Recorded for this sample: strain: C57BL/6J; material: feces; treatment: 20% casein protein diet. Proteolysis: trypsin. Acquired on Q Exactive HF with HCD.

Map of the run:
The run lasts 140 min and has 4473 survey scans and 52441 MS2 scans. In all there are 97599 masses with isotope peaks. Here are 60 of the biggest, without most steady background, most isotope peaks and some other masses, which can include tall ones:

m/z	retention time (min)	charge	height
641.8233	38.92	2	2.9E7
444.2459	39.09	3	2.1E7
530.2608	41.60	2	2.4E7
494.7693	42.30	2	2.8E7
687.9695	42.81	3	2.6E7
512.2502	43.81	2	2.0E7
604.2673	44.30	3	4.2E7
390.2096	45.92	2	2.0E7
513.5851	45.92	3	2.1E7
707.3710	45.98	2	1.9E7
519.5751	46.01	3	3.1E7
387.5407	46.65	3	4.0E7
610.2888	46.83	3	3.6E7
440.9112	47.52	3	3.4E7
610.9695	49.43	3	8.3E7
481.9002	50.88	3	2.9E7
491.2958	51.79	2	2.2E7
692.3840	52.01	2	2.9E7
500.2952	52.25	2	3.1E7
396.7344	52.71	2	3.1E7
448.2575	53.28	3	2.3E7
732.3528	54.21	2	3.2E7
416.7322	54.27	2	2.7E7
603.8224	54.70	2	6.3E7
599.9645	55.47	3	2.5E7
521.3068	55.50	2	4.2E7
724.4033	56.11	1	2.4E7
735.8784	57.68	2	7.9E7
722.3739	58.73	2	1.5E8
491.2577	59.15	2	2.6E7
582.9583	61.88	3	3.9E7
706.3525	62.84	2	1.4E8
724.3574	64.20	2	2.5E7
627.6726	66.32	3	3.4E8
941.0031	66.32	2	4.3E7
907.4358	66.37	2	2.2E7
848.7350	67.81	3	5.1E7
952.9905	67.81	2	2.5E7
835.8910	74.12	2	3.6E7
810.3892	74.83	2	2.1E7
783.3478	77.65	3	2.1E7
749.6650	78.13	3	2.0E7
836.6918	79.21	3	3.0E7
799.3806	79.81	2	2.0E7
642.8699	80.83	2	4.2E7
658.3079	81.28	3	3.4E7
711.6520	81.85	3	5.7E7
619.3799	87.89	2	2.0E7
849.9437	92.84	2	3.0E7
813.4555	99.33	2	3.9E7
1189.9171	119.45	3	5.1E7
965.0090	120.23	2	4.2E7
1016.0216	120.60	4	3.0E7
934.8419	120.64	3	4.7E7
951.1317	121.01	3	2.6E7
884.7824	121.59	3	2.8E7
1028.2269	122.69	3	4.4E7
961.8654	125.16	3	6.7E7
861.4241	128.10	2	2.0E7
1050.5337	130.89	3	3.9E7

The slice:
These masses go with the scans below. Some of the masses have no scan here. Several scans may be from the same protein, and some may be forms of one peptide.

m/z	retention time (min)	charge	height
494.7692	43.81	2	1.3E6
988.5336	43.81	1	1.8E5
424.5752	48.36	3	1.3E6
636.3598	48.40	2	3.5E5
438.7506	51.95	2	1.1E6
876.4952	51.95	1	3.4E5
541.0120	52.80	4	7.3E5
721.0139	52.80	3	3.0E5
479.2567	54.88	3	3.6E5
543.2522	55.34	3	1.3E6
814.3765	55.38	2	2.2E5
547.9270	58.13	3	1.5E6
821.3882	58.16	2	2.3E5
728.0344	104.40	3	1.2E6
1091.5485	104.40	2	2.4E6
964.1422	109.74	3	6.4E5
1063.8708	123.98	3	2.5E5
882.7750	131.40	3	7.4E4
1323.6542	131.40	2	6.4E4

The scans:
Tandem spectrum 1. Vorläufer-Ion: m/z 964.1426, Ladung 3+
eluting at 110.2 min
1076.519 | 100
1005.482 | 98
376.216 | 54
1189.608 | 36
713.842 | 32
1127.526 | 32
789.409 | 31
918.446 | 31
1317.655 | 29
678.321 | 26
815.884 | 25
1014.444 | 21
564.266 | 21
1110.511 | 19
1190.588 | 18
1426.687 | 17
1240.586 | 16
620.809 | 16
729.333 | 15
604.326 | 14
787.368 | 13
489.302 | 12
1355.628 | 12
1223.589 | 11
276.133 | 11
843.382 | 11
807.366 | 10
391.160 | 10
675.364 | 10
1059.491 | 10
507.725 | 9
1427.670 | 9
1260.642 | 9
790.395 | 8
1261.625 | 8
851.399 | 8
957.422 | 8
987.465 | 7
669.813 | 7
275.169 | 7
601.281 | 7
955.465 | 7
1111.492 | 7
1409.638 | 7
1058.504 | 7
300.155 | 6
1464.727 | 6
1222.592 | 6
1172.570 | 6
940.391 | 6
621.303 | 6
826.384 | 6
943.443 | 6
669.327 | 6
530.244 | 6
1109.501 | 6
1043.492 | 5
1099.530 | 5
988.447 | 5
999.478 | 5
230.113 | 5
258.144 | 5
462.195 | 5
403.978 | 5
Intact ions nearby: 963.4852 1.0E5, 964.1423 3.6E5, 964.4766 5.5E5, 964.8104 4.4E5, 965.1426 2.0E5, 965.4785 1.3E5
Annotated peaks: 230.113 int TQ; 258.144 y(2)-NH3; 275.169 y(2); 276.133 int AFG; 300.155 int IDA; 376.216 y(3); 391.160 int DAFG; 489.302 y(4); 530.244 b(5); 601.281 b(6); 604.326 y(5); 675.364 y(6); 729.333 b(7); 789.409 y(7); 843.382 b(8); 918.446 y(8); 940.391 b(9)-NH3; 957.422 b(9); 987.465 y(9)-H2O; 988.447 y(9)-NH3; 1005.482 y(9); 1014.444 b(10); 1058.504 y(10)-H2O; 1059.491 y(10)-NH3; 1076.519 y(10); 1099.530 a(11); 1109.501 b(11)-H2O; 1110.511 b(11)-NH3; 1127.526 b(11); 1172.570 y(11)-NH3; 1189.608 y(11); 1222.592 b(12)-H2O; 1223.589 b(12)-NH3; 1260.642 y(12); 1317.655 y(13); 1355.628 b(13); 1409.638 b(14)-NH3; 1426.687 b(14); 1464.727 y(14)
Best match: LATDEAQNNGLIDAFGALASENADITQK, 99%
Source protein: Calcium-activated chloride channel regulator 4A (Clca4a, Q6Q473, Mus musculus)

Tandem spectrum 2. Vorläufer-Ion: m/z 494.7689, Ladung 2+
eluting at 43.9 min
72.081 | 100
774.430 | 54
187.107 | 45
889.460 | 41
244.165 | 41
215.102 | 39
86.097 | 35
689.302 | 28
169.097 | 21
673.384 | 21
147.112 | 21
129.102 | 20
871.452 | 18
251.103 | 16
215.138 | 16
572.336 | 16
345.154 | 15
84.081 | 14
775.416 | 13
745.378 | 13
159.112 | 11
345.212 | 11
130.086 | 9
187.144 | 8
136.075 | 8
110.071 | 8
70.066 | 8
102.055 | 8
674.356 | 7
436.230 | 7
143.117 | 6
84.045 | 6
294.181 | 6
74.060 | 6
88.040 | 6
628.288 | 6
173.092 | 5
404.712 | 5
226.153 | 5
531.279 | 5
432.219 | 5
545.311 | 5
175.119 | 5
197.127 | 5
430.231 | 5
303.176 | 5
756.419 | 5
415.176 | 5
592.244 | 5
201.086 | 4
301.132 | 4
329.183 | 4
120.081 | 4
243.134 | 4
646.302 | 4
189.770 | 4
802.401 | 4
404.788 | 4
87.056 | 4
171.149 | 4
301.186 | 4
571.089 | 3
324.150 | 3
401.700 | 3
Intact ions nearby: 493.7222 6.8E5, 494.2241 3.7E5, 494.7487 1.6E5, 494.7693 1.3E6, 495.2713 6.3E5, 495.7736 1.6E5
Annotated peaks: 70.066 imm P; 72.081 imm V; 74.060 imm T; 84.081 imm K-NH3; 86.097 imm L/I; 87.056 imm N; 88.040 imm D; 129.102 y(1)-H2O; 130.086 y(1)-NH3; 147.112 y(1); 187.107 a(2); 187.144 int LT-CO; 197.127 int LT-H2O; 215.102 b(2); 215.138 int LT; 226.153 y(2)-H2O; 244.165 y(2); 329.183 int TNL; 345.212 y(3); 430.231 int TTNL; 436.230 y(8)-H2O 2+; 572.336 y(5); 673.384 y(6); 756.419 y(7)-H2O; 774.430 y(7); 871.452 y(8)-H2O; 889.460 y(8)
Best match: VDTTNLTPK, 99%
Source protein: Calcium-activated chloride channel regulator 4A (Clca4a, Q6Q473, Mus musculus)

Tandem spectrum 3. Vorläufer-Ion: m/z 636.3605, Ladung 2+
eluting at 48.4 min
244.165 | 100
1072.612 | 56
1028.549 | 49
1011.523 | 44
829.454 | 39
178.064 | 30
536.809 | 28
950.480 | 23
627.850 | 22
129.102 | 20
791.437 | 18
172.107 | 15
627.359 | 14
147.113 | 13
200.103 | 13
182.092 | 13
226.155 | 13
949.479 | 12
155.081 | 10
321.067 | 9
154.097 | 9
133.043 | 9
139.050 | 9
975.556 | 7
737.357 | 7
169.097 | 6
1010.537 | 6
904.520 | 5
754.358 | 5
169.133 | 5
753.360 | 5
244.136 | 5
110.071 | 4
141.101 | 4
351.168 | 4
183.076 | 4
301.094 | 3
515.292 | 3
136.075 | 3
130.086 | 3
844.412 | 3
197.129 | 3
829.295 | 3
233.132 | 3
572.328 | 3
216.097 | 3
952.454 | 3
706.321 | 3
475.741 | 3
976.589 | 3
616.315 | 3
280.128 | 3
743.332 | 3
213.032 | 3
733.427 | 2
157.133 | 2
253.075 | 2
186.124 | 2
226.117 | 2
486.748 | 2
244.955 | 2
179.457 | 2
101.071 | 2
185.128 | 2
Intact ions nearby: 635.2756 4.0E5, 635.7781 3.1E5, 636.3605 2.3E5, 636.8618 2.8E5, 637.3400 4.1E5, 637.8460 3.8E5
Annotated peaks: 101.071 a(1); 129.102 y(1)-H2O; 130.086 y(1)-NH3; 136.075 imm Y; 141.101 int AP-CO; 147.113 y(1); 157.133 int AI-CO; 169.097 int AP; 172.107 a(2); 182.092 b(2)-H2O; 183.076 b(2)-NH3; 185.128 int AI; 200.103 b(2); 226.155 y(2)-H2O; 244.165 y(2); 280.128 b(3)-NH3; 351.168 b(4)-NH3; 515.292 y(4); 536.809 y(9) 2+; 572.328 y(10) 2+; 791.437 y(6); 904.520 y(7); 975.556 y(8); 1010.537 b(9)-H2O; 1011.523 b(9)-NH3; 1028.549 b(9); 1072.612 y(9)
Best match: QAPAIYLRDPK, 99%
Source protein: Calcium-activated chloride channel regulator 4A (Clca4a, Q6Q473, Mus musculus)

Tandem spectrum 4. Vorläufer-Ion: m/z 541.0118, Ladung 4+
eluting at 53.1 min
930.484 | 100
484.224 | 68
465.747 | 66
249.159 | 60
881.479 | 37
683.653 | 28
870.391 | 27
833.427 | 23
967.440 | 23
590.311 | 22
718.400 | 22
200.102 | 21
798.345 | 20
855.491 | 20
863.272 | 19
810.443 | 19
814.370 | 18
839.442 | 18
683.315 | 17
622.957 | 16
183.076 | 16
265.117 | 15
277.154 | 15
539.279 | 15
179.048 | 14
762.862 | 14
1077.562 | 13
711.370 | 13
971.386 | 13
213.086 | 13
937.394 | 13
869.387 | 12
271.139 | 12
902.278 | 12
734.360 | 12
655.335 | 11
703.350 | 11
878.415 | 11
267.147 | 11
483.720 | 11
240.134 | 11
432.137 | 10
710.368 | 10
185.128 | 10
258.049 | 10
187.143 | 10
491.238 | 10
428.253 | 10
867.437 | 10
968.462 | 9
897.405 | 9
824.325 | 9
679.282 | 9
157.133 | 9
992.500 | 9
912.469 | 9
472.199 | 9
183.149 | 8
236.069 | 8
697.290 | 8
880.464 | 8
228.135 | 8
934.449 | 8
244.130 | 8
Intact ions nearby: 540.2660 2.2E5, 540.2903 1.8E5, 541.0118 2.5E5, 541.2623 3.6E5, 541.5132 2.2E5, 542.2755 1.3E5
Annotated peaks: 249.159 a(2); 277.154 b(2); 465.747 y(8) 2+; 491.238 y(4); 539.279 y(9) 2+; 590.311 y(5); 655.335 int PDKVQS; 683.315 y(16) 3+; 683.653 y(16) 3+ isotope; 718.400 y(6); 814.370 y(13) 2+; 833.427 y(7); 878.415 y(14) 2+; 912.469 y(8)-H2O; 930.484 y(8); 934.449 b(15)-H2O 2+; 937.394 b(7); 1077.562 y(9)
Best match: LYEKDC[+57.0215]QFFPDKVQSEK, 99%
Source protein: Calcium-activated chloride channel regulator 4A (Clca4a, Q6Q473, Mus musculus)

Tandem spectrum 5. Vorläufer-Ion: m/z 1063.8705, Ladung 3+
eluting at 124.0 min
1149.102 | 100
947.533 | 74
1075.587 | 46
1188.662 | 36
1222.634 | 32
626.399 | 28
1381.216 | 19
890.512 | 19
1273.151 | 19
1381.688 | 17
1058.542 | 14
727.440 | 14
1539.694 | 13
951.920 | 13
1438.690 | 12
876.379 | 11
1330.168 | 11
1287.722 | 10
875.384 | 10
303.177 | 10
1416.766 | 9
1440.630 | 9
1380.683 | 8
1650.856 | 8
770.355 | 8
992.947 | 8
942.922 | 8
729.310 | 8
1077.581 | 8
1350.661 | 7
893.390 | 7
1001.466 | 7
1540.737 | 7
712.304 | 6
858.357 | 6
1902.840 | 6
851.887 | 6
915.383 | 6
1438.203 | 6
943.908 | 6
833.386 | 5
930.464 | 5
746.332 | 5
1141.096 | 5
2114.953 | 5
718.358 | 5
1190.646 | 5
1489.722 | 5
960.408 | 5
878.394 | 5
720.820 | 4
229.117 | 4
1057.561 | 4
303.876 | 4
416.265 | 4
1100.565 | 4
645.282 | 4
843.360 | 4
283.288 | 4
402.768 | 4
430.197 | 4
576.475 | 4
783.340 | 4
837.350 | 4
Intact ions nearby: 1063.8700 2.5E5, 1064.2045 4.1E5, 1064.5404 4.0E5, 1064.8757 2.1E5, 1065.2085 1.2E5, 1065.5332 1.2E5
Annotated peaks: no ion series assigned
Best match: no confident match

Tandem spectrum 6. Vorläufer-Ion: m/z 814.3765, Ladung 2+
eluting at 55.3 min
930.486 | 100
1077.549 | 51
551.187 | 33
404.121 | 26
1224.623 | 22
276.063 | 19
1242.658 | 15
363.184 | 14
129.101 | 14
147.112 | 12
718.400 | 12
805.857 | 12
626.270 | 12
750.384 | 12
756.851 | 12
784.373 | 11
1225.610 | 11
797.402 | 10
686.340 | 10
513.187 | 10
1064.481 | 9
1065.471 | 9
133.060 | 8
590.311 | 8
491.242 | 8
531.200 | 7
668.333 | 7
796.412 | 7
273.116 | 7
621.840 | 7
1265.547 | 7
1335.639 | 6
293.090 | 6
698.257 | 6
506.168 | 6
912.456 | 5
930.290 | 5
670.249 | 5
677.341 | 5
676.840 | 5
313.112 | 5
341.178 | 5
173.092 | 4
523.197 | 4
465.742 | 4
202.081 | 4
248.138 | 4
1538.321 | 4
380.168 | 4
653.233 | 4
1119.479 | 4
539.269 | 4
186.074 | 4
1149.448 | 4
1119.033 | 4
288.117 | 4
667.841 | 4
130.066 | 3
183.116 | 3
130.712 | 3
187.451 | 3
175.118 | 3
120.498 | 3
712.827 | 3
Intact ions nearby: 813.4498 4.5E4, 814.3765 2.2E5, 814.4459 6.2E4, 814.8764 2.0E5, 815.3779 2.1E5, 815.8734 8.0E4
Compared with scan 4, the neutral mass is about 533.28 Da lighter. Shared peaks include that scan's y(4), y(5), y(6), y(8), y(8) 2+, y(9) and y(9) 2+. Shifted by that mass: scan 4's b(7) to 404.121 (b(3) here).
Annotated peaks: 129.101 y(1)-H2O; 147.112 y(1); 276.063 b(2); 341.178 int PDK; 363.184 y(3); 404.121 b(3); 465.742 y(8) 2+; 491.242 y(4); 539.269 y(9) 2+; 551.187 b(4); 590.311 y(5); 667.841 y(11)-H2O 2+; 668.333 y(11)-NH3 2+; 676.840 y(11) 2+; 677.341 y(11) 2+ isotope; 698.257 b(5); 718.400 y(6); 756.851 y(12) 2+; 805.857 precursor-NH3 2+; 912.456 y(8)-H2O; 930.486 y(8); 1077.549 y(9); 1119.479 b(9)-H2O; 1224.623 y(10); 1265.547 b(10); 1335.639 y(11)-NH3
Best match: DC[+57.0215]QFFPDKVQSEK, 99%
Source protein: Calcium-activated chloride channel regulator 4A (Clca4a, Q6Q473, Mus musculus)

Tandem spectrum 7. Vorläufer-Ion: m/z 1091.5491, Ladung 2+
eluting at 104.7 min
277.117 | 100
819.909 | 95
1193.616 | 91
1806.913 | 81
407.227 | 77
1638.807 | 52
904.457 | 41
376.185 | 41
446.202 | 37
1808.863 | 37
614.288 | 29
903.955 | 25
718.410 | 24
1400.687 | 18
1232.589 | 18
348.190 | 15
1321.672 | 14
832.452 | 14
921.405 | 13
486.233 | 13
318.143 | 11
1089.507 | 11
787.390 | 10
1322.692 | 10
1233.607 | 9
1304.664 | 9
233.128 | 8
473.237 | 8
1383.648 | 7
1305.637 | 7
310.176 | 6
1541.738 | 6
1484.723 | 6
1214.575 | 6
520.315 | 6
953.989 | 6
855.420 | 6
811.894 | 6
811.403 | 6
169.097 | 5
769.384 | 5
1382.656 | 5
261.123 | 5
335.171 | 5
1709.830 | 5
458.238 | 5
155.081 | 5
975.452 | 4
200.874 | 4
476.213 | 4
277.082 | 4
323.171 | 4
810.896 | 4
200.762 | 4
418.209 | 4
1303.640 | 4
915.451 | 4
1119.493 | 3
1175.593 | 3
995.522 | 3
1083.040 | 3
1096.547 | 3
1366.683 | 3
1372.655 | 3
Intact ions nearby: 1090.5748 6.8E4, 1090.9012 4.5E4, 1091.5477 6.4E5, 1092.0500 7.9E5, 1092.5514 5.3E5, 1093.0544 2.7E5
Annotated peaks: 155.081 int PG; 169.097 int PA; 233.128 int PY-CO; 261.123 int PY; 277.117 b(2); 310.176 y(2); 318.143 int PGY; 323.171 int PAPG; 348.190 a(3); 376.185 b(3); 407.227 y(3); 446.202 int PGYQ; 473.237 b(4); 476.213 int PTYN; 486.233 int PAPGY; 520.315 y(4); 614.288 int PAPGYQ; 718.410 y(6); 810.896 y(14)-H2O 2+; 811.403 y(14)-NH3 2+; 819.909 y(14) 2+; 832.452 y(7); 855.420 y(15) 2+; 903.955 y(16) 2+; 904.457 y(16) 2+ isotope; 995.522 y(8); 1083.040 precursor-NH3 2+; 1175.593 y(10)-H2O; 1193.616 y(10); 1321.672 y(11); 1484.723 y(12); 1541.738 y(13); 1638.807 y(14); 1709.830 y(15); 1806.913 y(16)
Best match: [+42.0106]-AYVPAPGYQPTYNPTLPYK, 99%
Source protein: Galectin-4 (Lgals4, Q8K419, Mus musculus) (or a close relative)

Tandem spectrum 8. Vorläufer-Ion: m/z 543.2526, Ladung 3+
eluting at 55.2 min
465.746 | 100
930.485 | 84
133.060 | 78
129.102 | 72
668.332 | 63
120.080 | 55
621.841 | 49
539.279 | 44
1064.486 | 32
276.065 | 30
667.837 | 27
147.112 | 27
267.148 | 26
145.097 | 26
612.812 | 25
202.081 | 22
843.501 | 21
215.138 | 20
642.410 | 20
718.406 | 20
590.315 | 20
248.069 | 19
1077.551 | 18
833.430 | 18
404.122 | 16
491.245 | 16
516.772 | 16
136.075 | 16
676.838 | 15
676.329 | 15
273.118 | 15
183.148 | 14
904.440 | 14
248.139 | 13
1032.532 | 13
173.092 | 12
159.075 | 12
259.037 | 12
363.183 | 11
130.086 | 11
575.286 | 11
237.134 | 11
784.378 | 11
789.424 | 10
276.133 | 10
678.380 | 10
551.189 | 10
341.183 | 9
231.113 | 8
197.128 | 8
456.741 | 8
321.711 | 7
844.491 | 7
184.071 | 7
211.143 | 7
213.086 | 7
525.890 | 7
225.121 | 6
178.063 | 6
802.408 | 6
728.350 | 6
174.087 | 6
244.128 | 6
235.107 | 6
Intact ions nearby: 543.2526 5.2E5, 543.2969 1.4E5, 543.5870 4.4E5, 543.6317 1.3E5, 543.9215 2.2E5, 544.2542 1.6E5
The same neutral mass as scan 6, in a different charge state and at about the same time. The peaks in common include scan 6's y(4), y(5), y(6), y(8), y(8) 2+, y(9), y(9) 2+ and y(11) 2+.
Annotated peaks: 120.080 imm F; 129.102 y(1)-H2O; 130.086 y(1)-NH3; 147.112 y(1); 173.092 y(3)-H2O 2+; 213.086 int PD; 244.128 int DK; 248.069 a(2); 248.139 int QF-CO; 276.065 b(2); 276.133 int QF; 341.183 int PDK; 363.183 y(3); 404.122 b(3); 456.741 y(8)-H2O 2+; 465.746 y(8) 2+; 491.245 y(4); 539.279 y(9) 2+; 551.189 b(4); 590.315 y(5); 612.812 y(10) 2+; 667.837 y(11)-H2O 2+; 668.332 y(11)-NH3 2+; 676.838 y(11) 2+; 718.406 y(6); 833.430 y(7); 930.485 y(8); 1077.551 y(9)
Best match: DC[+57.0215]QFFPDKVQSEK, 99%
Source protein: Calcium-activated chloride channel regulator 4A (Clca4a, Q6Q473, Mus musculus)

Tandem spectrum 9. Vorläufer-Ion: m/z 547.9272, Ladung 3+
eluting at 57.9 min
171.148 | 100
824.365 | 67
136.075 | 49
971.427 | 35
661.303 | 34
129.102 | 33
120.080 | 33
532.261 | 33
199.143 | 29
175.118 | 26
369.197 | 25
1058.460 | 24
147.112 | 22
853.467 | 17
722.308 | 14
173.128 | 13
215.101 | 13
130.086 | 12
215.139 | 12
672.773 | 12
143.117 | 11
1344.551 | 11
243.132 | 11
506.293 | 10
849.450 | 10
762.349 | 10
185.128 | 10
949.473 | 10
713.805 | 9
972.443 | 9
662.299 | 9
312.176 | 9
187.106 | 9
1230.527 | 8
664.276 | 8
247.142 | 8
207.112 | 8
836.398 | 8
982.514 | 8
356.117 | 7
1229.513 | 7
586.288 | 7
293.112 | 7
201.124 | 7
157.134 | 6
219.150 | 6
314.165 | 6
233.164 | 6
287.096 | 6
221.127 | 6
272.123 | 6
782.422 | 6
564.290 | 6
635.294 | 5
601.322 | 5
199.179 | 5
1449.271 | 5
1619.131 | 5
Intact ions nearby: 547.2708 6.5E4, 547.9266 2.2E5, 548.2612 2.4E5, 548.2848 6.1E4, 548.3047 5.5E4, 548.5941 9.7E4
Annotated peaks: 120.080 imm F; 136.075 imm Y; 171.148 a(2); 175.118 y(1); 187.106 int VN[+0.9840]-CO; 199.143 b(2); 215.101 int VN[+0.9840]; 272.123 int VN[+0.9840]G; 287.096 int N[+0.9840]GN; 293.112 int YE; 312.176 y(2); 369.197 y(3); 532.261 y(4); 661.303 y(5); 664.276 y(11)-NH3 2+; 672.773 y(11) 2+; 713.805 y(12)-NH3 2+; 722.308 y(12) 2+; 824.365 y(6); 971.427 y(7); 1058.460 y(8); 1229.513 y(10); 1344.551 y(11)
Best match: VVVN[+0.9840]GNSFYEYGHR, 90% or VVVNGN[+0.9840]SFYEYGHR, 5%
Source protein: Galectin-4 (Lgals4, Q8K419, Mus musculus)

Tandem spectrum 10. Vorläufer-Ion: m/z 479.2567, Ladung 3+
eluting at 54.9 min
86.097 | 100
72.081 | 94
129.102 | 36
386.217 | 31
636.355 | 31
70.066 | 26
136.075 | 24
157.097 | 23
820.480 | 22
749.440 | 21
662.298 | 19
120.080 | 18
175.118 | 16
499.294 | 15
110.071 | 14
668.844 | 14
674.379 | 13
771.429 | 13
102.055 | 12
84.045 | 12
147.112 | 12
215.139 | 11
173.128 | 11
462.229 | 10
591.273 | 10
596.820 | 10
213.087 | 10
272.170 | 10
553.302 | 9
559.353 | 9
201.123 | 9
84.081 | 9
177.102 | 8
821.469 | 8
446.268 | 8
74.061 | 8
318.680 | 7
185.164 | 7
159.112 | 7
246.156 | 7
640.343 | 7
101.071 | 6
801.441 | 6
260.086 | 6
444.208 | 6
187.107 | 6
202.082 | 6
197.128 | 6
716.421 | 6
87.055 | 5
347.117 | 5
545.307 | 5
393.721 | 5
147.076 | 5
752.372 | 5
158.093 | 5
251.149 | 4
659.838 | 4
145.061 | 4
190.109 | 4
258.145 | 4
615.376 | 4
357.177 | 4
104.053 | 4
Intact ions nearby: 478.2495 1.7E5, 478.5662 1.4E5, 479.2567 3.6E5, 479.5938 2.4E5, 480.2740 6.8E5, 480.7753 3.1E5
Annotated peaks: 70.066 imm P; 72.081 imm V; 86.097 imm L/I; 87.055 imm N; 110.071 imm H; 129.102 a(2); 145.061 int GS; 157.097 b(2); 158.093 y(1)-NH3; 175.118 y(1); 251.149 int LH; 260.086 int SGD; 272.170 y(2); 318.680 y(5) 2+; 347.117 int SSGD; 357.177 int GDIA; 386.217 y(3); 499.294 y(4); 553.302 y(10) 2+; 596.820 y(11) 2+; 636.355 y(5); 640.343 y(12) 2+; 659.838 y(13)-H2O 2+; 668.844 y(13) 2+; 749.440 y(6); 820.480 y(7)
Best match: VGSSGDIALHLNPR, 90%
Source protein: Galectin-4 (Lgals4, Q8K419, Mus musculus)

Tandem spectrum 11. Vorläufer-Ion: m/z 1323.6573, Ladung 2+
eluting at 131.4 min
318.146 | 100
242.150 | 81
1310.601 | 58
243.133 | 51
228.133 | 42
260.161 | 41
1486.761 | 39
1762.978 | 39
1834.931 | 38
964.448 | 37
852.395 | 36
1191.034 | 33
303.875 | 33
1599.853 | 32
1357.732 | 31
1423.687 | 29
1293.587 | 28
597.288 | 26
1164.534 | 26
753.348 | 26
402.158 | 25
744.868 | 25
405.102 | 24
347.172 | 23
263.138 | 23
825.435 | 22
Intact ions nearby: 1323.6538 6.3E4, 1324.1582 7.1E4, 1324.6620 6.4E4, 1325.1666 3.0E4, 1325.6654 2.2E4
Annotated peaks: 242.150 y(2)-H2O; 243.133 y(2)-NH3; 260.161 y(2); 347.172 b(3); 753.348 b(6); 852.395 b(7); 1164.534 b(10)-NH3; 1293.587 b(11)-NH3; 1310.601 b(11); 1423.687 b(12)
Best match: FQAFQMVDTLEIN[+0.9840]GDITLSYVQI, 85% or FQAFQMVDTLEINGDITLSYVQI picked at isotope +1, 5%
Source protein: Galectin-4 (Lgals4, Q8K419, Mus musculus)

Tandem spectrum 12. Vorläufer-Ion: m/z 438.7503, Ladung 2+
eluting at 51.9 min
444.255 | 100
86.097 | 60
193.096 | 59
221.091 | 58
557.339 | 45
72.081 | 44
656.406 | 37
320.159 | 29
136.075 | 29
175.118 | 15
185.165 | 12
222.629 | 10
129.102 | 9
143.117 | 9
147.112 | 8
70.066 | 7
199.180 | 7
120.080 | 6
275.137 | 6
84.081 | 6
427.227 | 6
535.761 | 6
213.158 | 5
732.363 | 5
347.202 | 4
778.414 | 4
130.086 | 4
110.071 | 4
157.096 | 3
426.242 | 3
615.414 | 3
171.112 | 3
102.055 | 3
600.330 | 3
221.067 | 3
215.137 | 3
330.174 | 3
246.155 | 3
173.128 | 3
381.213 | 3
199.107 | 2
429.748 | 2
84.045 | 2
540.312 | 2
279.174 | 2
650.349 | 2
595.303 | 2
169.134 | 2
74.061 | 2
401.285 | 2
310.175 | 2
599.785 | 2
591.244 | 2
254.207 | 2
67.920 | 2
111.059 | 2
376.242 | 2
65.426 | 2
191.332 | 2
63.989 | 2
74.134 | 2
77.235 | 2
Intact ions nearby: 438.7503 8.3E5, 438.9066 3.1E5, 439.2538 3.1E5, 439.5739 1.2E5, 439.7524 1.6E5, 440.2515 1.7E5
Annotated peaks: 70.066 imm P; 72.081 imm V; 74.061 imm T; 86.097 imm L/I; 136.075 imm Y; 171.112 int PT-CO; 175.118 y(1); 185.165 int VL-CO; 193.096 a(2); 199.107 int PT; 213.158 int VL; 221.091 b(2); 222.629 y(4) 2+; 246.155 y(2); 279.174 y(5) 2+; 320.159 b(3); 330.174 y(3)-NH3; 347.202 y(3); 426.242 y(4)-H2O; 427.227 y(4)-NH3; 429.748 precursor-H2O 2+; 444.255 y(4); 540.312 y(5)-NH3; 557.339 y(5); 656.406 y(6)
Best match: GYVLPTAR, 99%
Source protein: Galectin-4 (Lgals4, Q8K419, Mus musculus)

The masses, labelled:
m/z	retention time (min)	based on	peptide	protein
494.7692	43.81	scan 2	VDTTNLTPK	Clca4a
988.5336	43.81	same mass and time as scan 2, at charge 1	VDTTNLTPK	Clca4a
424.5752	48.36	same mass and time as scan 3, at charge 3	QAPAIYLRDPK	Clca4a
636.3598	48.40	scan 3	QAPAIYLRDPK	Clca4a
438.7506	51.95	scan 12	GYVLPTAR	Lgals4
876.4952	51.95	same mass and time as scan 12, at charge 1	GYVLPTAR	Lgals4
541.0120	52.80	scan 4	LYEKDC[+57.0215]QFFPDKVQSEK	Clca4a
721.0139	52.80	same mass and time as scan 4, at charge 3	LYEKDC[+57.0215]QFFPDKVQSEK	Clca4a
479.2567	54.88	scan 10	VGSSGDIALHLNPR	Lgals4
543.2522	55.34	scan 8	DC[+57.0215]QFFPDKVQSEK	Clca4a
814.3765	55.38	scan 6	DC[+57.0215]QFFPDKVQSEK	Clca4a
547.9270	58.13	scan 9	VVVN[+0.9840]GNSFYEYGHR (site uncertain)	Lgals4
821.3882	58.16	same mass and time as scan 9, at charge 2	VVVN[+0.9840]GNSFYEYGHR (site uncertain)	Lgals4
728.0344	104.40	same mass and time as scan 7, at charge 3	[+42.0106]-AYVPAPGYQPTYNPTLPYK	Lgals4 (or a close relative)
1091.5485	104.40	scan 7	[+42.0106]-AYVPAPGYQPTYNPTLPYK	Lgals4 (or a close relative)
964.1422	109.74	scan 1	LATDEAQNNGLIDAFGALASENADITQK	Clca4a
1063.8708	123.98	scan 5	unlabelled	-
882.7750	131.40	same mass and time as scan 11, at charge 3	FQAFQMVDTLEIN[+0.9840]GDITLSYVQI	Lgals4
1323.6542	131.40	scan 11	FQAFQMVDTLEIN[+0.9840]GDITLSYVQI	Lgals4

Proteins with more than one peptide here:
- Scans 1, 2, 3, 4, 6 and 8: 5 peptides of Calcium-activated chloride channel regulator 4A (Clca4a, Q6Q473, Mus musculus). These scans cover residues 219-235, 460-487, 527-537 and 811-819 of its 924 residues.
- Scans 7, 9, 10, 11 and 12: 5 peptides of Galectin-4 (Lgals4, Q8K419, Mus musculus). These scans cover residues 2-20, 114-127, 216-223, 231-244 and 304-326 of its 326 residues. 1 of the peptides could also come from a close relative.